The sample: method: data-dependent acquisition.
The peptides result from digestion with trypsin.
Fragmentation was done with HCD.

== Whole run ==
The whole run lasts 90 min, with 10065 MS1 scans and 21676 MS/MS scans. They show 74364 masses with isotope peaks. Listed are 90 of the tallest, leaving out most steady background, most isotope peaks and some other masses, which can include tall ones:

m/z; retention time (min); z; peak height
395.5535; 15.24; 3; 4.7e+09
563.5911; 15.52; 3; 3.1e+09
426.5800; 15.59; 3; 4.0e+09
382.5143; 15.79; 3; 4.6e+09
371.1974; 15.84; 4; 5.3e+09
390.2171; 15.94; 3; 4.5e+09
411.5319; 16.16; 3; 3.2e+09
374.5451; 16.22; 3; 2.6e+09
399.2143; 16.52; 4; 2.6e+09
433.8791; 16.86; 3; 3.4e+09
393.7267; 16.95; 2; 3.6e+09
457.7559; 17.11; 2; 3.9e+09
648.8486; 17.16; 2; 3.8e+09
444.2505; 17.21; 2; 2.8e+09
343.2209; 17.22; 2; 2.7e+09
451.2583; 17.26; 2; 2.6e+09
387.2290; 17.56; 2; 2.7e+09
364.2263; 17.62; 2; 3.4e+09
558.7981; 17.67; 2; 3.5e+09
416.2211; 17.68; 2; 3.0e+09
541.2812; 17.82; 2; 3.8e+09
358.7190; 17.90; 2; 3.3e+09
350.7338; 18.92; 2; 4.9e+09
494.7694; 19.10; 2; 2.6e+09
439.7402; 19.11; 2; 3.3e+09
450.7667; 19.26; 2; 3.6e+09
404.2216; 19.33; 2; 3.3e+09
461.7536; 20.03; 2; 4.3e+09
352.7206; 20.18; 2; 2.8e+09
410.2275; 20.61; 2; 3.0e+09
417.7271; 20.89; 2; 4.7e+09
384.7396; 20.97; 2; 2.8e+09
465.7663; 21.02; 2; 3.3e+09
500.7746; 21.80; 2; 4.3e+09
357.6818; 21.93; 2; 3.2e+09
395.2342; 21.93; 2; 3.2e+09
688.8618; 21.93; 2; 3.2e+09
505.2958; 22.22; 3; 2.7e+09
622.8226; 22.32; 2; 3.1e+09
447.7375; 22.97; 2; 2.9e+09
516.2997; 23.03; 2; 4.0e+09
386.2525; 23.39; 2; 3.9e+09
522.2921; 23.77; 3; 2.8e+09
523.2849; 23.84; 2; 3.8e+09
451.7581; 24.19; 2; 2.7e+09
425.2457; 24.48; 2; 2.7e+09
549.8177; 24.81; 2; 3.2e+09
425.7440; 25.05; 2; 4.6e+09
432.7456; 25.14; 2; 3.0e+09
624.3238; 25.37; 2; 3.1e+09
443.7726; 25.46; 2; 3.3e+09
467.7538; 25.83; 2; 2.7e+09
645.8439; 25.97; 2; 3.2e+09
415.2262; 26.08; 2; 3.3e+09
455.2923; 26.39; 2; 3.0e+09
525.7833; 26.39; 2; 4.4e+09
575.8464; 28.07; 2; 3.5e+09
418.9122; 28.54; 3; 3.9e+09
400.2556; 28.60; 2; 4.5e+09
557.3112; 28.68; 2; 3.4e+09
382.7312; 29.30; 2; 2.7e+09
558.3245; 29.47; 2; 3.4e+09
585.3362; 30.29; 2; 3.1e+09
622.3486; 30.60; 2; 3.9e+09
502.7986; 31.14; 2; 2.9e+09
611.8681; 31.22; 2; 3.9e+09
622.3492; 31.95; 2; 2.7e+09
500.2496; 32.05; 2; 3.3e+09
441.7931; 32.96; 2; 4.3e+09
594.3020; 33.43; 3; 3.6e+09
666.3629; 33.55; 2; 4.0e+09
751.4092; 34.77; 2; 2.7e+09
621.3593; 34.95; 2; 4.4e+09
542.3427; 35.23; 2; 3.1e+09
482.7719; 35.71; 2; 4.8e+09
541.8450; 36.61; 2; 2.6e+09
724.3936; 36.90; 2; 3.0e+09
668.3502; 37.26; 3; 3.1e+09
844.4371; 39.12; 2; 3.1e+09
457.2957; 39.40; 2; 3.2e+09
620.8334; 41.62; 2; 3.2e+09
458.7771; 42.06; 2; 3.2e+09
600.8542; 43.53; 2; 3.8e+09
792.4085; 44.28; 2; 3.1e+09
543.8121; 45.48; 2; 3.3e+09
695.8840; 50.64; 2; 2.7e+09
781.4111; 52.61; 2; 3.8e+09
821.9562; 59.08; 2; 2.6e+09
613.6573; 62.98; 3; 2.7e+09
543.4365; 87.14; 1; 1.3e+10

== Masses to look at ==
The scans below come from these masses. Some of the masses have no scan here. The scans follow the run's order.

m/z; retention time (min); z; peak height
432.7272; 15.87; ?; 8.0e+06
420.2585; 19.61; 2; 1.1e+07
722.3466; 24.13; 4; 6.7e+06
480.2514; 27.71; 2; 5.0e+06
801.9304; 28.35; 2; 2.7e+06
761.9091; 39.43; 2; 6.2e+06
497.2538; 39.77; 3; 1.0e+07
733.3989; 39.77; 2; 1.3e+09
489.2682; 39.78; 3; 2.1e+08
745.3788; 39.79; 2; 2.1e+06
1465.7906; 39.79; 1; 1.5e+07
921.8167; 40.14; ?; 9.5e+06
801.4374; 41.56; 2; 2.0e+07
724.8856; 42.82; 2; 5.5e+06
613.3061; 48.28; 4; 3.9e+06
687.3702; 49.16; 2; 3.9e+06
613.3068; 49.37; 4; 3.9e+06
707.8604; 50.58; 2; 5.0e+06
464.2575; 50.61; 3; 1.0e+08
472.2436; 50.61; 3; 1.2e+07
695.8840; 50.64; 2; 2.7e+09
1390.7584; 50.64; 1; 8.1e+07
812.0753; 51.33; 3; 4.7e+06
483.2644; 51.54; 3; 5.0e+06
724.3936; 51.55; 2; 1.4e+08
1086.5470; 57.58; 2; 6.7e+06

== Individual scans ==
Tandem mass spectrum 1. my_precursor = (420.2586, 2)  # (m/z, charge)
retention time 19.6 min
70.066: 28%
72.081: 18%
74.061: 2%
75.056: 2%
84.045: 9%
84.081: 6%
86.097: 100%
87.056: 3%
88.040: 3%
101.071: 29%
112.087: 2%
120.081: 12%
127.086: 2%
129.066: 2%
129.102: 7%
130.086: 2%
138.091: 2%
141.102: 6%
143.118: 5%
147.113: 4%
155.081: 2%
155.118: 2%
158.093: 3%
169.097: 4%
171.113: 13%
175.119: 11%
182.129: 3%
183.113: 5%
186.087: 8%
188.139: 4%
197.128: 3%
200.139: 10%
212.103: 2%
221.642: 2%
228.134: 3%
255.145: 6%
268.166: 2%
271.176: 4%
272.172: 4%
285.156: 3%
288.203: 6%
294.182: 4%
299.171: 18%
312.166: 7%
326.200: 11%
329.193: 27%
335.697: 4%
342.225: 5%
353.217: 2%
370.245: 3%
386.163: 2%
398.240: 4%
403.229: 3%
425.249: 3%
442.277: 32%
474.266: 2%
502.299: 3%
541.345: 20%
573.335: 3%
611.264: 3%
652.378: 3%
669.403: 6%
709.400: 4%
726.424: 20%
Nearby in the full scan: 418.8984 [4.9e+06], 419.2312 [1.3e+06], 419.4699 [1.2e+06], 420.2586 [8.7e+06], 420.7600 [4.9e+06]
Shortlist:
- LGQVLGPR	0.99
Fragment matches:
ion	m/z
L/I immonium	86.097
y4	442.277
Q immonium	101.071
P immonium	70.066
y3	329.193
y7	726.424
y5	541.345
b3	299.171
V immonium	72.081
b2	171.113
y1	175.119
internal-QV-28	200.139
Q-17 immonium	84.045
internal-GQ	186.087
y3-17	312.166
y6	669.403
y2-17	255.145
a2	143.118
y7-17	709.400
y2	272.172
y5(2+)	271.176
b4	398.240
internal-GQV	285.156
internal-QV	228.134
a4	370.245
y4-17	425.249
y6-17	652.378
y1-17	158.093
internal-GP	155.081
y4(2+)	221.642
internal-GP-28	127.086
internal-LGP	268.166
R-17 immonium	112.087

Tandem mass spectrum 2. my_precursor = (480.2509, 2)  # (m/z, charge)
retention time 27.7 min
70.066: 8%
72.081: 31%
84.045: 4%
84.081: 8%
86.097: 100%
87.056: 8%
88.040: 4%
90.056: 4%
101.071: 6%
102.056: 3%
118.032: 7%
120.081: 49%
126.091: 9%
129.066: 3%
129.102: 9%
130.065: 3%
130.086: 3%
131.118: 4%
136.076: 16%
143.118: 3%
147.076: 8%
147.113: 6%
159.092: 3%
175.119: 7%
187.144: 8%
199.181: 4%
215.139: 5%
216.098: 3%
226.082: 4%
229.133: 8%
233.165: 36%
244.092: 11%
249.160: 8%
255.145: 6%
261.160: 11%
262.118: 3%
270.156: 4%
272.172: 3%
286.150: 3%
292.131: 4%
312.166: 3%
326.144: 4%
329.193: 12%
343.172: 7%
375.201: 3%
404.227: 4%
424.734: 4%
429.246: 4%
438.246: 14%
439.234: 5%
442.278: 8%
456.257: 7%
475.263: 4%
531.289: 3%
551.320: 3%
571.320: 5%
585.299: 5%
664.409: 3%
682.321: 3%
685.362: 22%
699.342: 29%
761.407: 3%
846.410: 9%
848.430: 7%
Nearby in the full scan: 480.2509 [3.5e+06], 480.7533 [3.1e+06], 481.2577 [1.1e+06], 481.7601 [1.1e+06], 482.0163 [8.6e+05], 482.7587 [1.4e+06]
Shortlist:
- KVMPENGGK	0.75
Fragment matches:
ion	m/z
V immonium	72.081
b6	699.342
b4-18	438.246
y3	261.160
y1-18	129.102
K-17 immonium	84.081
N immonium	87.056
P immonium	70.066
b4	456.257
y1	147.113
b5	585.299
b4-17	439.234
E-18 immonium	84.045
y4	375.201
E immonium	102.056
y1-17	130.086
b6-17	682.321

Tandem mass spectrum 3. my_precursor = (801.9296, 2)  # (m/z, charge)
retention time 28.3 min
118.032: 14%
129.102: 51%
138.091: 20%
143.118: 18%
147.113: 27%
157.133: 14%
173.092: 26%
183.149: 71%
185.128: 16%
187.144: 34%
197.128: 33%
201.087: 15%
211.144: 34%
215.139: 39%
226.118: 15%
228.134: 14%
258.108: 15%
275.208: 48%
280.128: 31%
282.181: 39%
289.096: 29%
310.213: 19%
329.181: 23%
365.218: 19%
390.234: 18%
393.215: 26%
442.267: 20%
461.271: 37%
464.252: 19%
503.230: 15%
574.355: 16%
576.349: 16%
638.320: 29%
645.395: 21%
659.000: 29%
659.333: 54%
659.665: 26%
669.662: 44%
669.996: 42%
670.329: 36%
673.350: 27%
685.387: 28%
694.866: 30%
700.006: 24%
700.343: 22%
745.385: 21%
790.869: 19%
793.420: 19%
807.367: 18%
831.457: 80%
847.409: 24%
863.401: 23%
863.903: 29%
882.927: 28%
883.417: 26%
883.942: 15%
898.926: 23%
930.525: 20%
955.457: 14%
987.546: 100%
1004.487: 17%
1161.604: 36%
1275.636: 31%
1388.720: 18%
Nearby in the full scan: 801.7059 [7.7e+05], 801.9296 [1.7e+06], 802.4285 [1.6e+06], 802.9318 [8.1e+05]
Shortlist: no reliable match

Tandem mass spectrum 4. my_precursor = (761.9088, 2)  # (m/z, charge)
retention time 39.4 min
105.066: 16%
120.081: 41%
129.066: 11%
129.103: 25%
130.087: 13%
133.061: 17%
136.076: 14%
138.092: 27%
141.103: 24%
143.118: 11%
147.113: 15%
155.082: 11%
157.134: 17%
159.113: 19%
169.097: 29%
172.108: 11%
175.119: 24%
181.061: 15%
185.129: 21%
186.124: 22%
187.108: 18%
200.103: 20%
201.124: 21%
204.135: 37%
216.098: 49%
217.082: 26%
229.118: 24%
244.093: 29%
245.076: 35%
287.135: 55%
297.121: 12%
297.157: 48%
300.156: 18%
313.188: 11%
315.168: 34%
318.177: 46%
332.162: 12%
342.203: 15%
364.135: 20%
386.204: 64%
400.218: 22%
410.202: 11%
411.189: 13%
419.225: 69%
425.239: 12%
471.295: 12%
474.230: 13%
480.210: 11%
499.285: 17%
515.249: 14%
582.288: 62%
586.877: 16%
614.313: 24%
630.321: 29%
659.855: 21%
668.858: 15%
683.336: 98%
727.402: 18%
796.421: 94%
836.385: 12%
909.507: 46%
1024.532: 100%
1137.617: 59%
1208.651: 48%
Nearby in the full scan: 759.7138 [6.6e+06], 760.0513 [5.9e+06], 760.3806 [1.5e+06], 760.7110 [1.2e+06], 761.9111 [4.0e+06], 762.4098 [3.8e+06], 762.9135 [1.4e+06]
Shortlist: no reliable match

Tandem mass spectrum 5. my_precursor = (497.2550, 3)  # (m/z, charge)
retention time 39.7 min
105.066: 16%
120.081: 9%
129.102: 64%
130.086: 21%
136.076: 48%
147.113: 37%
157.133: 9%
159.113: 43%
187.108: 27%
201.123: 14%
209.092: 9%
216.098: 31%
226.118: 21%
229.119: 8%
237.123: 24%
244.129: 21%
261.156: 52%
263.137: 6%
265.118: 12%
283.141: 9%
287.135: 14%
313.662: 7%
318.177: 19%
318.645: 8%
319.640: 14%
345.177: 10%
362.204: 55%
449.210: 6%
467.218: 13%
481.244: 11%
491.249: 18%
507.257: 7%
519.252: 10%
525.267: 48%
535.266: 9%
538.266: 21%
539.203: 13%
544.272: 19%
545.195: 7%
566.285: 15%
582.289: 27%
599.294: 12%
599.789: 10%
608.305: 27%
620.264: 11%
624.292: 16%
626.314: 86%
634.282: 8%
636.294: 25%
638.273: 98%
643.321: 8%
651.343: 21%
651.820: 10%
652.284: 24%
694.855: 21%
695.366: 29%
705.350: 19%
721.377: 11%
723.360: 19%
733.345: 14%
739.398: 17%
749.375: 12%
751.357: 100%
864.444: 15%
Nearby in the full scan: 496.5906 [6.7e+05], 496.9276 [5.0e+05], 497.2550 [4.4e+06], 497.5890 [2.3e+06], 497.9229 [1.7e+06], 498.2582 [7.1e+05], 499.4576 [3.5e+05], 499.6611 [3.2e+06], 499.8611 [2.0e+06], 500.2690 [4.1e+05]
Shortlist:
- VSQALDILTYTNK + an aluminium ion in place of three protons (+23.958 Da) (site open)	0.90
Fragment matches:
ion	m/z
b7	751.357
b6	638.273
y5	626.314
y1-18	129.102
y3	362.204
y2	261.156
Y immonium	136.076
y4	525.267
a2	159.113
y1	147.113
internal-SQ	216.098
y5-18	608.305
b2	187.108
internal-TY-28	237.123
y2-17	244.129
y1-17	130.086
a7	723.360
y9-17(2+)	544.272
p-18(3+)	491.249
y6	739.398
b8	864.444
internal-SQA	287.135
b7-18	733.345
internal-TY	265.118
b6-18	620.264
y3-17	345.177
y11-18(2+)	643.321
y4-18	507.257
y5(2+)	313.662
y4(2+)	263.137

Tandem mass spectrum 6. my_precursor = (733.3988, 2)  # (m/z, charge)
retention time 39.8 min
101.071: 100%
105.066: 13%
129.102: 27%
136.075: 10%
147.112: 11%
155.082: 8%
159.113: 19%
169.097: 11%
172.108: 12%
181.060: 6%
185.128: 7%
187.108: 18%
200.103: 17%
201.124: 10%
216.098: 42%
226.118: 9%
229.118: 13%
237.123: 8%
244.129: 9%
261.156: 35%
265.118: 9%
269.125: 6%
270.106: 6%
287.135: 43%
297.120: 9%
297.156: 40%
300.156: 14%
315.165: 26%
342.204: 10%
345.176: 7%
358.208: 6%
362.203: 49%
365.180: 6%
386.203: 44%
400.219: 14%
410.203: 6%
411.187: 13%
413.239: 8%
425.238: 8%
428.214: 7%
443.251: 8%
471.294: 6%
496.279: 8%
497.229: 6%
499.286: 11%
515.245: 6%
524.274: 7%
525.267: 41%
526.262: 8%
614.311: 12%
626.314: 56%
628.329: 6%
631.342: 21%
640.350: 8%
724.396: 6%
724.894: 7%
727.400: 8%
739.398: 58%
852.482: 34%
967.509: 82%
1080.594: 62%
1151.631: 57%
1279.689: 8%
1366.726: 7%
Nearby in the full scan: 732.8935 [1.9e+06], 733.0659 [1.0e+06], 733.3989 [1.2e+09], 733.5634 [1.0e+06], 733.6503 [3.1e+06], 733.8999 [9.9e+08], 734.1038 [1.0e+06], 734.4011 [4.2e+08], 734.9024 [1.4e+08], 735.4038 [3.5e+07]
Relative to scan 5, the neutral mass is about 23.96 Da lighter. Recurring here: scan 5's b2, y1, y2, y3, y4, y5 and y6. Shifted by that mass: scan 5's b6 to 614.311, b7 to 727.400.
Shortlist:
- VSQALDILTYTNK	0.99
Fragment matches:
ion	m/z
Q immonium	101.071
y8	967.509
y9	1080.594
y6	739.398
y10	1151.631
y5	626.314
y3	362.203
b4	386.203
internal-SQA	287.135
internal-SQ	216.098
y4	525.267
b3-18	297.156
y2	261.156
y7	852.482
y1-18	129.102
b3	315.165
y11-18(2+)	631.342
a2	159.113
b2	187.108
internal-QA	200.103
internal-SQAL	400.219
internal-ALD	300.156
internal-LD	229.118
b6	614.311
internal-QA-28	172.108
b5	499.286
b2-18	169.097
y1	147.112
internal-LDI	342.204
internal-LD-28	201.124
Y immonium	136.075
internal-TY	265.118
y2-17	244.129
internal-ALDI	413.239
b7	727.400
internal-DILT	443.251
y11	1279.689
internal-TY-28	237.123
y11(2+)	640.350
internal-AL	185.128
p-18(2+)+i	724.894
internal-QALD	428.214
y12	1366.726
y3-17	345.176
a5	471.294
a4	358.208
internal-SQA-18	269.125
p-18(2+)	724.396

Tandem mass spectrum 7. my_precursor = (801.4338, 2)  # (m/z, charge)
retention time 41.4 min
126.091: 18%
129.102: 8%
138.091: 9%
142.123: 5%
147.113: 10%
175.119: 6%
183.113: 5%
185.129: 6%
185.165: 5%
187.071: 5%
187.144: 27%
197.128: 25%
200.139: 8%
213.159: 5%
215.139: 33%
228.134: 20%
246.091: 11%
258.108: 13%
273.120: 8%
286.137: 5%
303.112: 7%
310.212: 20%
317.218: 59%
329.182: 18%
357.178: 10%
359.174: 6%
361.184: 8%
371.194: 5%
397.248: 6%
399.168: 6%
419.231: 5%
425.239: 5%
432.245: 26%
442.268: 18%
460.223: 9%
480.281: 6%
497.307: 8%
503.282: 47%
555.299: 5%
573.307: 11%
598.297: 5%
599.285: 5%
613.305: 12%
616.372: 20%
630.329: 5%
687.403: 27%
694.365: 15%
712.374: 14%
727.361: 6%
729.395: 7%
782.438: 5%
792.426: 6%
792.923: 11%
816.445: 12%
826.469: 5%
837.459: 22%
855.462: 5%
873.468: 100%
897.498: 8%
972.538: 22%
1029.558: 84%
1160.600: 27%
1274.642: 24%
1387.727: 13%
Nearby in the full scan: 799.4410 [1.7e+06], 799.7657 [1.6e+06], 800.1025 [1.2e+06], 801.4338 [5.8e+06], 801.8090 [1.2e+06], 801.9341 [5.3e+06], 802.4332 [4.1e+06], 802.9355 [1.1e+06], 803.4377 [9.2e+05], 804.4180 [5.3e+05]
Shortlist:
- ITLNMGVGEAIADK[+42.0106]K	0.90
Fragment matches:
ion	m/z
y8	873.468
y10	1029.558
y2	317.218
y4	503.282
b2	215.139
y11	1160.600
y6	687.403
a2	187.144
y3	432.245
b2-18	197.128
y12	1274.642
y9	972.538
y5	616.372
internal-LN	228.134
b3-18	310.212
internal-TLN	329.182
K(ac)-17 immonium	126.091
b4	442.268
y13(2+)	694.365
b7-17	712.374
internal-GEA	258.108
y13	1387.727
y7	816.445
b6-17	613.305
internal-NM	246.091
p-17(2+)	792.923
b5	573.307
internal-ADK[+42.0106]	357.178
y1	147.113
internal-TLNM	460.223
y1-18	129.102
internal-LN-28	200.139
internal-NMG	303.112
b7	729.395
p-18(2+)	792.426
internal-AI	185.129
internal-LNM	359.174
internal-GE	187.071
internal-DK[+42.0106]	286.137
b6	630.329
b4-17	425.239
y8-18	855.462
internal-GEAI	371.194
b5-18	555.299

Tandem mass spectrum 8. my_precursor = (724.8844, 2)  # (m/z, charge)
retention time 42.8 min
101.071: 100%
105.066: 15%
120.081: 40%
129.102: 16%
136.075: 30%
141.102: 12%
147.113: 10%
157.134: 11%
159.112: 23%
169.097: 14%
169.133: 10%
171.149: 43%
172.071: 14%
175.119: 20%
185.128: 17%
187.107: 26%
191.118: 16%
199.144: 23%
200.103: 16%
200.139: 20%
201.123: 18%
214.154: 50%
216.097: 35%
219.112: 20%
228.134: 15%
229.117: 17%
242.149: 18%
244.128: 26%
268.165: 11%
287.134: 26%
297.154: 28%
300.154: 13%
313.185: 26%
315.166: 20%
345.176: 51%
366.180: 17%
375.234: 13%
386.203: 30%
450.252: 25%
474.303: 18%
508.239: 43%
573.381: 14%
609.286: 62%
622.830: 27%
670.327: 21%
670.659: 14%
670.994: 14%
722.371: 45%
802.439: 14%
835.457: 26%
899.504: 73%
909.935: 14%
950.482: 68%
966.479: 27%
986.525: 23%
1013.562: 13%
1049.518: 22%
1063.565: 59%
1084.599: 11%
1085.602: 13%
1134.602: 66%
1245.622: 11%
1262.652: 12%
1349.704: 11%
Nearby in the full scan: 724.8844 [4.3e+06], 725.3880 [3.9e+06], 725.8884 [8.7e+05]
Against scan 6, this peptide measures about 17.03 Da lighter. Recurring here: that scan's b2, b3, b4 and y1. Moved by the same mass: that scan's y2 to 244.128, y3 to 345.176, y4 to 508.239, y5 to 609.286, y6 to 722.371.
Shortlist:
- VSQALDILTYTN[-17.0265]K	0.75
Fragment matches:
ion	m/z
Q immonium	101.071
y8	950.482
y10	1134.602
y5	609.286
y9	1063.565
y3	345.176
y6	722.371
y4	508.239
internal-SQ	216.097
Y immonium	136.075
b4	386.203
b3-18	297.154
y11-18(2+)	622.830
y7	835.457
internal-QAL	313.185
internal-SQA	287.134
b2	187.107
y2	244.128
a2	159.112
b3	315.166
internal-LD-28	201.123
internal-AL	185.128
internal-LD	229.117
y1-18	129.102
internal-QA	200.103
b2-18	169.097
internal-ALD	300.154
y11	1262.652
y12	1349.704
internal-AL-28	157.134
y1	147.113

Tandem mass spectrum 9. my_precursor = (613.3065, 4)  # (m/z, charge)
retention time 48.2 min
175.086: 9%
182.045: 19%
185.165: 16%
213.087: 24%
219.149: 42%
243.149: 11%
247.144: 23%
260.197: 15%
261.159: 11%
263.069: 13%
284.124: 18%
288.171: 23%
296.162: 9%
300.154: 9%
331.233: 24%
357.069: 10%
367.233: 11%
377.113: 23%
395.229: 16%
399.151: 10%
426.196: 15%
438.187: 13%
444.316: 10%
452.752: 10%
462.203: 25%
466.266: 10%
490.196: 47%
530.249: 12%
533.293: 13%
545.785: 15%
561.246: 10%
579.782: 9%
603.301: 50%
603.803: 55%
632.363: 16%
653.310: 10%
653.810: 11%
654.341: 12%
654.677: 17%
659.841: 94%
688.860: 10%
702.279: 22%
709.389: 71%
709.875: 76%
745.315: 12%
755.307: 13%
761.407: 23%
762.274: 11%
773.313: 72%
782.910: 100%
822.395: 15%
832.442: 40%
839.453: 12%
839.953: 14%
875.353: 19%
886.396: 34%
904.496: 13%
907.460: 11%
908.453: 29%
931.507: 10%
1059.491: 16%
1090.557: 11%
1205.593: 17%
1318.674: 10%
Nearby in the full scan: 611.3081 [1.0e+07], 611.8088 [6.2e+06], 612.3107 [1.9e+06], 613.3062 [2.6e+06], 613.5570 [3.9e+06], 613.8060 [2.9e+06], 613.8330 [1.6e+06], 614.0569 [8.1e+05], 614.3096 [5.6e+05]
Shortlist:
- DM[+15.9949]GGLPDALFVIDADHEH[+57.0215]IAIK	0.30
- DM[+15.9949]GGLPDALFVIDADH[+57.0215]EHIAIK	0.30
- DM[+15.9949]GGLPDALFVIDADHE[+57.0215]HIAIK	0.10
Localization is not certain.
Fragment matches (first sequence):
ion	m/z
y13(2+)	782.910
y11(2+)	659.841
b8	773.313
y10(2+)+i	603.803
y10(2+)	603.301
b5	490.196
internal-FV-28	219.149
b9	886.396
a5	462.203
y3	331.233
internal-PD	213.087
internal-FV	247.144
b4	377.113
b7	702.279
internal-PDA	284.124
y17(3+)+i	654.677
y10	1205.593
y9(2+)	545.785
b9-64	822.395
y2	260.197
b5-64	426.196
y14(2+)+i	839.953
b8-18	755.307
b2	263.069
y7	904.496
y17(3+)	654.341
a8	745.315
y14(2+)	839.453
y9	1090.557
internal-LF	261.159
y7(2+)	452.752
y11	1318.674
y4	444.316
internal-DAL	300.154

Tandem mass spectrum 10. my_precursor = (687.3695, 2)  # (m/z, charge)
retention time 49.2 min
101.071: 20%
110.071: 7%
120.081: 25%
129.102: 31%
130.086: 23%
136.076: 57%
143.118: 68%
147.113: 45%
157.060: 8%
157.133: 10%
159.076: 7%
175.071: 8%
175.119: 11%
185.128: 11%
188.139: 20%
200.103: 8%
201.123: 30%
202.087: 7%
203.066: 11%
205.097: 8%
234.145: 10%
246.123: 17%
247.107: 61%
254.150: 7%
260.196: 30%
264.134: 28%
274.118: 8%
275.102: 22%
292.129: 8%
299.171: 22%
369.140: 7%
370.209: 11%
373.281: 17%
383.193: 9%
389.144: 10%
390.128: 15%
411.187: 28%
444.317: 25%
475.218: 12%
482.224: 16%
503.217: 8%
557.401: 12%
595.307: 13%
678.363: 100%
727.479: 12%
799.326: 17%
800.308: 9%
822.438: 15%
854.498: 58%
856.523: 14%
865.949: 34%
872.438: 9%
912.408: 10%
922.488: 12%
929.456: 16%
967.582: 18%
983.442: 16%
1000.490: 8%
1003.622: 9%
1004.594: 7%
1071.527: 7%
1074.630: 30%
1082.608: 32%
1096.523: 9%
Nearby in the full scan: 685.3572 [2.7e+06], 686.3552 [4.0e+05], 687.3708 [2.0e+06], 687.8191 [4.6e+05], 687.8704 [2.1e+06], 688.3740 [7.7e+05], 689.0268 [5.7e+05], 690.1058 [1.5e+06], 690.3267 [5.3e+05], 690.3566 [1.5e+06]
Shortlist:
- QYDIN[-17.0265]EAIALLK	0.70
Fragment matches:
ion	m/z
p-18(2+)	678.363
y8	854.498
Y immonium	136.076
y1	147.113
y10	1082.608
y1-18	129.102
y2	260.196
a2	264.134
internal-IN[-17.0265]EA	411.187
y4	444.317
y1-17	130.086
b2-17	275.102
a1	101.071
y9	967.582
b7-18	799.326
y3	373.281
b9-18	983.442
b3-17	390.128
y5	557.401
internal-AI	185.128
b8-18	912.408
internal-AI-28	157.133
b3-18	389.144
b10-18	1096.523
b7-17	800.308
b2	292.129
b2-18	274.118
b4-17	503.217

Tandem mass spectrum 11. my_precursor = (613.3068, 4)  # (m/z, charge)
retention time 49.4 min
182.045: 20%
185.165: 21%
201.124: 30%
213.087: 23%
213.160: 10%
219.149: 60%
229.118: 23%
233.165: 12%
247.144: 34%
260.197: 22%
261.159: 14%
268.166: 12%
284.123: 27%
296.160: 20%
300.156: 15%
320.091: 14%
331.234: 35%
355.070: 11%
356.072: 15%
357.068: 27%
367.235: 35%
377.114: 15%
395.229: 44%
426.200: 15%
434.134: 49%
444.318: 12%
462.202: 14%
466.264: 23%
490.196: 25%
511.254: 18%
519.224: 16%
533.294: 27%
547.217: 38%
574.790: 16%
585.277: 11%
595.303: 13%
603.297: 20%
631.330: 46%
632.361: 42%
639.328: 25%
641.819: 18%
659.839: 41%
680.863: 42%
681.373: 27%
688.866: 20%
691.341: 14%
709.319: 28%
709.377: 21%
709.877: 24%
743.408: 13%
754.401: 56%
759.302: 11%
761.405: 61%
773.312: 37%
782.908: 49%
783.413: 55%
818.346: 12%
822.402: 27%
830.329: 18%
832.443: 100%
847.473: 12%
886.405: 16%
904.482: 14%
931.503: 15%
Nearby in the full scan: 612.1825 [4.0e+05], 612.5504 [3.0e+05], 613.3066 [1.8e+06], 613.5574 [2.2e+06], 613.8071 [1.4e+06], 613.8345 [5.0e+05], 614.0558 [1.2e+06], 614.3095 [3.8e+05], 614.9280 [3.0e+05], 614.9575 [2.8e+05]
Shortlist:
- [+57.0215]-DM[+15.9949]GGLPDALFVIDADHEHIAIK	0.65
- D[+57.0215]M[+15.9949]GGLPDALFVIDADHEHIAIK	0.05
Localization is not certain.
Fragment matches (first sequence):
ion	m/z
y13(2+)	754.401
b4	434.134
y11(2+)	631.330
y12(2+)	680.863
b5	547.217
y3	331.234
internal-PDA	284.123
y2	260.197
b8	830.329
a5	519.224
y10(2+)	574.790
b3	377.114
internal-DAL	300.156
b2	320.091
y4	444.318
internal-GLP	268.166
y7	847.473
b7	759.302

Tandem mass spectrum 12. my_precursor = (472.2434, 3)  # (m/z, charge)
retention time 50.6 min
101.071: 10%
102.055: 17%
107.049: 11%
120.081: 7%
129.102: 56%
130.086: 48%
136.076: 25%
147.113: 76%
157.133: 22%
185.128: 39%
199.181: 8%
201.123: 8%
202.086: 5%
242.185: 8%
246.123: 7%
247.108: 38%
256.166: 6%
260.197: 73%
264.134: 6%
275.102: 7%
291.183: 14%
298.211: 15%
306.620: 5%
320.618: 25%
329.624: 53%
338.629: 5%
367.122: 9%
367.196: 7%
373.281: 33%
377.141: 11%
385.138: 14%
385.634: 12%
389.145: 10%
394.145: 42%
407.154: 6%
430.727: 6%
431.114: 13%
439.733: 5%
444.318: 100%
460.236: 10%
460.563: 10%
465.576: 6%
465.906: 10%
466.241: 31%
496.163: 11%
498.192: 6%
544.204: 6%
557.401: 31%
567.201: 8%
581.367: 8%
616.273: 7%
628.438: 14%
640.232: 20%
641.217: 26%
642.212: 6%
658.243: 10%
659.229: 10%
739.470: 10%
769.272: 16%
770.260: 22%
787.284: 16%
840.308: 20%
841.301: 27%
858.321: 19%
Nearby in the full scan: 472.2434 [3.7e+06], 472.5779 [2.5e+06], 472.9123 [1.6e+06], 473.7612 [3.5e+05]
Shortlist: unknown

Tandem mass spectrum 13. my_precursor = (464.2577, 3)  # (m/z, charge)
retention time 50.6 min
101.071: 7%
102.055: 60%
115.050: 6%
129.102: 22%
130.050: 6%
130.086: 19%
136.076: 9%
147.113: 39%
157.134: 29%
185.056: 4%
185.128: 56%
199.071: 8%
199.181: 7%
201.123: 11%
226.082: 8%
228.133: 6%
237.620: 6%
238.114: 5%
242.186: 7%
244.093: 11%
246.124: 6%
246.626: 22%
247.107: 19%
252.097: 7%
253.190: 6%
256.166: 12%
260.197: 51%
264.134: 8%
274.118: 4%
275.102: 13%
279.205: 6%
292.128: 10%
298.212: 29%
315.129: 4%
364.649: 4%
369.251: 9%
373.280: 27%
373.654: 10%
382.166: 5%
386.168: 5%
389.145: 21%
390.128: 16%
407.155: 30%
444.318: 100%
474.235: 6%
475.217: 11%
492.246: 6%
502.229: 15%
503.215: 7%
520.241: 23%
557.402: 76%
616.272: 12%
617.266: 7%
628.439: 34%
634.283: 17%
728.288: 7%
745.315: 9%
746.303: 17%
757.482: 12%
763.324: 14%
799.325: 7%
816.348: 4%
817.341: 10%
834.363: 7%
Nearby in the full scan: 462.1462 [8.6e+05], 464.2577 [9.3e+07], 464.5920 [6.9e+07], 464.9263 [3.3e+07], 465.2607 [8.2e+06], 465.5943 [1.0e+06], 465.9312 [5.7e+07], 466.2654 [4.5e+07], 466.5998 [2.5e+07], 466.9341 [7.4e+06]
Shortlist:
- QYDINEAIALLK	0.99
Fragment matches:
ion	m/z
y4	444.318
y5	557.402
E immonium	102.055
internal-AI	185.128
y2	260.197
y1	147.113
y6	628.439
b3	407.155
internal-IAL	298.212
internal-AI-28	157.134
y3	373.280
b4	520.241
y1-18	129.102
b3-18	389.145
y1-17	130.086
b5	634.283
b6-17	746.303
b3-17	390.128
b4-18	502.229
b6	763.324
b2-17	275.102
internal-AIA	256.166
b5-18	616.272
y7	757.482
internal-NE	244.093
b7-17	817.341
b2	292.128
b6-18	745.315
internal-AIAL	369.251
Y immonium	136.076
a2	264.134
internal-NE-18	226.082
b4-17	503.215
y2-18	242.186
a1	101.071
b7	834.363
a4	492.246
y5(2+)	279.205
internal-IN	228.133
internal-NEA	315.129
b7-18	816.348
b2-18	274.118

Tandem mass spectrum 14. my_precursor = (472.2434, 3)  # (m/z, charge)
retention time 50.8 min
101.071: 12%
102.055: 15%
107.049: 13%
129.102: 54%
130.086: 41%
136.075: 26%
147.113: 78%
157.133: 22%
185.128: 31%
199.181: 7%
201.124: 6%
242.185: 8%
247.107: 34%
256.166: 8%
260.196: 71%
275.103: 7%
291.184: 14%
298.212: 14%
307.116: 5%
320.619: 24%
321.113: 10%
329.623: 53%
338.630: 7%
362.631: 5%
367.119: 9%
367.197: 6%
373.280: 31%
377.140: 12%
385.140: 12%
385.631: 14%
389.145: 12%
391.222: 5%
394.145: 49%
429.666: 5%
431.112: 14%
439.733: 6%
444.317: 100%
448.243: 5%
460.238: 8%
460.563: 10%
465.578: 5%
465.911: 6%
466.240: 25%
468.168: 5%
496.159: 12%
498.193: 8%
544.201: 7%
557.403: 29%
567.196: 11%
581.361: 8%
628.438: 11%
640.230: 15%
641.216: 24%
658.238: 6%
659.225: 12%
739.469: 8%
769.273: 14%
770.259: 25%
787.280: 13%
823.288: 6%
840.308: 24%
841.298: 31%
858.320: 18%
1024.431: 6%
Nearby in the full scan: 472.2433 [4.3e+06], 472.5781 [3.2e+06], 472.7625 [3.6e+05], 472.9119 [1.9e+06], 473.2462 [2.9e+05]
Relative to scan 13, this peptide measures about 23.96 Da heavier. Recurring here: scan 13's y1, y2, y3, y4, y5 and y6. Shifted by that mass: that scan's b6 to 787.280, b7 to 858.320.
Shortlist:
- QYDINEAIALLK, carrying an aluminium ion in place of three protons (+23.958 Da) at an undetermined site	0.90
Fragment matches:
ion	m/z
y4	444.317
y1	147.113
y2	260.196
y1-18	129.102
y1-17	130.086
internal-AI	185.128
y3	373.280
b7-17	841.298
y5	557.403
Y immonium	136.075
b6-17	770.259
p-18(3+)	466.240
b7-18	840.308
internal-AI-28	157.133
b7	858.320
b6-18	769.273
internal-IAL	298.212
b6	787.280
b3-18	389.145
a1	101.071
internal-DINE[+23.9581]	496.159
y6	628.438
y2-18	242.185
internal-AIA	256.166
b2-17	275.103
y8-17(2+)	439.733
b9-18	1024.431
y7(2+)	391.222
y8(2+)	448.243

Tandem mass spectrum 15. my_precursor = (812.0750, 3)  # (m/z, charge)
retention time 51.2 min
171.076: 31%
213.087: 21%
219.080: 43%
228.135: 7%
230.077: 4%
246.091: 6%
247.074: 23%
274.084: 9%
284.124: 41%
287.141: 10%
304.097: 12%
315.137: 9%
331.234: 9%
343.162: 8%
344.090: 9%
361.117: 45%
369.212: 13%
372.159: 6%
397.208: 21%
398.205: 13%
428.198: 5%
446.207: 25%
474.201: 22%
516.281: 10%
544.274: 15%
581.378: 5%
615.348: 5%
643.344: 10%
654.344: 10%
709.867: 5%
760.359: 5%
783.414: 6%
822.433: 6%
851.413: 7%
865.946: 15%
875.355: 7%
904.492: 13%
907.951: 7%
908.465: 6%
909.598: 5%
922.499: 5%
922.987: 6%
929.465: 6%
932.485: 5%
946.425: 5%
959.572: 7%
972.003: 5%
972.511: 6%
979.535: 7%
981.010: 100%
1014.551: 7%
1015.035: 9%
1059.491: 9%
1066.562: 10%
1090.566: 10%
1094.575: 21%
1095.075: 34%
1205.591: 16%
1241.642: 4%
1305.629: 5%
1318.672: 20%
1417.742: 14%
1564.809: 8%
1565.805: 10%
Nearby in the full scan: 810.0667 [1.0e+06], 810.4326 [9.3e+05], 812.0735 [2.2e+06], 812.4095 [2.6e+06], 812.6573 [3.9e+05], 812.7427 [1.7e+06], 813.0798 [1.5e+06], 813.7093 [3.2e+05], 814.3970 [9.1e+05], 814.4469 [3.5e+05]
Shortlist:
- DMGGLPDALFVIDADH[+57.0215]EHIAIK	0.50
- DMGGLPDALFVIDADHE[+57.0215]HIAIK	0.20
Localization is not certain.
Fragment matches (first sequence):
ion	m/z
y17(2+)	981.010
b4	361.117
a2	219.080
internal-PDA	284.124
y20(2+)+i	1095.075
a5	446.207
b2	247.074
b5	474.201
internal-PD	213.087
y20(2+)	1094.575
internal-LPDA	397.208
y11	1318.672
y10	1205.591
internal-PDALF	544.274
y12	1417.742
y7	904.492
b3	304.097
internal-PDALFV	643.344
y9	1090.566
y13+i	1565.805
y3	331.234
y13	1564.809
internal-GGL	228.135
y17-18(2+)+i	972.511
internal-MGG	246.091
y5	581.378
y16(2+)	932.485
y17-18(2+)	972.003

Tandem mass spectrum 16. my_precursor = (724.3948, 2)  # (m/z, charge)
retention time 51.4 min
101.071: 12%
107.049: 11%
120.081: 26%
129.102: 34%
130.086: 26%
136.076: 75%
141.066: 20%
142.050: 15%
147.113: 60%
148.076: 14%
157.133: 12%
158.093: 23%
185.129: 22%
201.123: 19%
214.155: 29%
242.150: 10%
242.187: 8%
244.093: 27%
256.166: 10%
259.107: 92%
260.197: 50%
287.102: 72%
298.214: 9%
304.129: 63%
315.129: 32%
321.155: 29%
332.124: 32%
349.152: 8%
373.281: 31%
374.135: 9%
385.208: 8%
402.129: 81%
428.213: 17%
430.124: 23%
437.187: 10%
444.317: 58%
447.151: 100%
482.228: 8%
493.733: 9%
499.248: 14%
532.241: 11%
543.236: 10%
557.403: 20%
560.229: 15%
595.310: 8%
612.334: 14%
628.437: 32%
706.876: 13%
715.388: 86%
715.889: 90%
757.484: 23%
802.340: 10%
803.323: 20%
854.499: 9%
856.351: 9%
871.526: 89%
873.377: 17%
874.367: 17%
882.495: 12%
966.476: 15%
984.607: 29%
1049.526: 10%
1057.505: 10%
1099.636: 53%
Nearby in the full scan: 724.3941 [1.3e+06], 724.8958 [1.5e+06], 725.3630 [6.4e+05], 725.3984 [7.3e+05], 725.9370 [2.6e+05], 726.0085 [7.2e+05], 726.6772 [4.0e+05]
Shortlist: unassigned

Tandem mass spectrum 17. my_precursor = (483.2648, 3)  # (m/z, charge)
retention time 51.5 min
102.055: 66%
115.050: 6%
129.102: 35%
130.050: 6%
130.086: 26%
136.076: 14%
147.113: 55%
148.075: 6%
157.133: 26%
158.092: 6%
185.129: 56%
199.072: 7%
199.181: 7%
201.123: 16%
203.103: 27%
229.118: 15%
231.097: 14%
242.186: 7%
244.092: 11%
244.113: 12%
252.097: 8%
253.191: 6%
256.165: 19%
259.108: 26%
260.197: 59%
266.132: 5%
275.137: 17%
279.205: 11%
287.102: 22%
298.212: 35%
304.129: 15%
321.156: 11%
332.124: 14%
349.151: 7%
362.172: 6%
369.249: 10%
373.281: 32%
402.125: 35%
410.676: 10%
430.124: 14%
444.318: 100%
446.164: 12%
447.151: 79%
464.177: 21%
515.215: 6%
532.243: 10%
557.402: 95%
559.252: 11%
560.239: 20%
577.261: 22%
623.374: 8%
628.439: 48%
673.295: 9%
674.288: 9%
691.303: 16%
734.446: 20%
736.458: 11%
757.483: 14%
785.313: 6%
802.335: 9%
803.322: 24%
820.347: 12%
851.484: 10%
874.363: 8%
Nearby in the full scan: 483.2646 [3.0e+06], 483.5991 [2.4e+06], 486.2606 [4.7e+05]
Shortlist:
- [+57.0215]-QYDINEAIALLK	0.35
Fragment matches:
ion	m/z
y4	444.318
y5	557.402
b3-17	447.151
E immonium	102.055
y2	260.197
internal-AI	185.129
y1	147.113
y6	628.439
y1-18	129.102
internal-IAL	298.212
y3	373.281
internal-AI-28	157.133
y1-17	130.086
b6-17	803.322
b4	577.261
b3	464.177
b4-17	560.239
internal-AIA	256.165
b5	691.303
internal-DI-28	201.123
internal-DI	229.118
Y immonium	136.076
b2-17	332.124
y7	757.483
b6	820.347
b3-18	446.164
internal-NE	244.092
b4-18	559.252
y5(2+)	279.205
a2	321.156
internal-AIAL	369.249
b6-18	802.335
b5-18	673.295
b7-17	874.363
y2-18	242.186
b2	349.151
a1	158.092

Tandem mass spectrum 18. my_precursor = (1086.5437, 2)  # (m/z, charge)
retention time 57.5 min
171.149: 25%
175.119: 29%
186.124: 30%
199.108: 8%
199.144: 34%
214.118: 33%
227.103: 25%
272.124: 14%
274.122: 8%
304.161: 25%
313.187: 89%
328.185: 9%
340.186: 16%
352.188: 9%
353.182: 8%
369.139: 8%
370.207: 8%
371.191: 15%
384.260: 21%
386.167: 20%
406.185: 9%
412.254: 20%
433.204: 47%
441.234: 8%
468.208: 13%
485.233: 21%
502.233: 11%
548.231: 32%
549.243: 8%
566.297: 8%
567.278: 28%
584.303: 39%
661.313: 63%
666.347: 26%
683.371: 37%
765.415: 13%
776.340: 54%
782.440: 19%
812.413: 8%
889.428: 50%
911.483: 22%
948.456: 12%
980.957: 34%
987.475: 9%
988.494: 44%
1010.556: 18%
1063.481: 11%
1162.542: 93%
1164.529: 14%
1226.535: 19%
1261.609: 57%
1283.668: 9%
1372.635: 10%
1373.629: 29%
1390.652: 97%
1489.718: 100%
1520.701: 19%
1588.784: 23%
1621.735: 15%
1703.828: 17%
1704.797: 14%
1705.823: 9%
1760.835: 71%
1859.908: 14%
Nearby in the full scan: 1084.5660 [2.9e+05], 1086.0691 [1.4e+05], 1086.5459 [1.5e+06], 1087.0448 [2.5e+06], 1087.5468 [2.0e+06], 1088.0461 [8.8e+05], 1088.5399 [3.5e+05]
Shortlist:
- VVTVN[-17.0265]DVVEVM[+15.9949]VLDIDEER	0.65
Fragment matches:
ion	m/z
y5	661.313
y6	776.340
y7	889.428
y3	433.204
y8	988.494
b2	199.144
y4	548.231
y1	175.119
a2	171.149
y2	304.161
b12	1283.668
internal-VVE	328.185
y17(2+)	987.475

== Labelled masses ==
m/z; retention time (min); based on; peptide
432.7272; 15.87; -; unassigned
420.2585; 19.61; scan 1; LGQVLGPR
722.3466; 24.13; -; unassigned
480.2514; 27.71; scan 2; KVMPENGGK (uncertain)
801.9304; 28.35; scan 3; unassigned
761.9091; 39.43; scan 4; unassigned
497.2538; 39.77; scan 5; VSQALDILTYTNK with an aluminium ion in place of three protons (+23.958 Da); the site is not settled
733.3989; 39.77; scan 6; VSQALDILTYTNK
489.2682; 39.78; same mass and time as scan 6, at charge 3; VSQALDILTYTNK
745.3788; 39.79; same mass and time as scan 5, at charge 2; VSQALDILTYTNK with an aluminium ion in place of three protons (+23.958 Da) (unlocalised)
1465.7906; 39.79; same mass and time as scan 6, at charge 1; VSQALDILTYTNK
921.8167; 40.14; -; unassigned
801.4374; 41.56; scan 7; ITLNMGVGEAIADK[+42.0106]K
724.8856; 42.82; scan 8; VSQALDILTYTN[-17.0265]K (uncertain)
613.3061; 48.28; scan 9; DM[+15.9949]GGLPDALFVIDADHEH[+57.0215]IAIK (only a guess)
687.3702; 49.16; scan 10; QYDIN[-17.0265]EAIALLK (uncertain)
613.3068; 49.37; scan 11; [+57.0215]-DM[+15.9949]GGLPDALFVIDADHEHIAIK (uncertain)
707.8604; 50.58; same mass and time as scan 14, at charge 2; QYDINEAIALLK, carrying an aluminium ion in place of three protons (+23.958 Da) at an undetermined site
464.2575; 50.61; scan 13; QYDINEAIALLK
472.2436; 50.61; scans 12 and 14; QYDINEAIALLK, carrying an aluminium ion in place of three protons (+23.958 Da) at an undetermined site
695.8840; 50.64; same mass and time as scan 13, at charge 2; QYDINEAIALLK
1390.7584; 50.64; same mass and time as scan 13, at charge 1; QYDINEAIALLK
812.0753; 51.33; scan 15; DMGGLPDALFVIDADH[+57.0215]EHIAIK (uncertain)
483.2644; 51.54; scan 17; [+57.0215]-QYDINEAIALLK (only a guess)
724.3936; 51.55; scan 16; unassigned
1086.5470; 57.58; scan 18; VVTVN[-17.0265]DVVEVM[+15.9949]VLDIDEER (uncertain)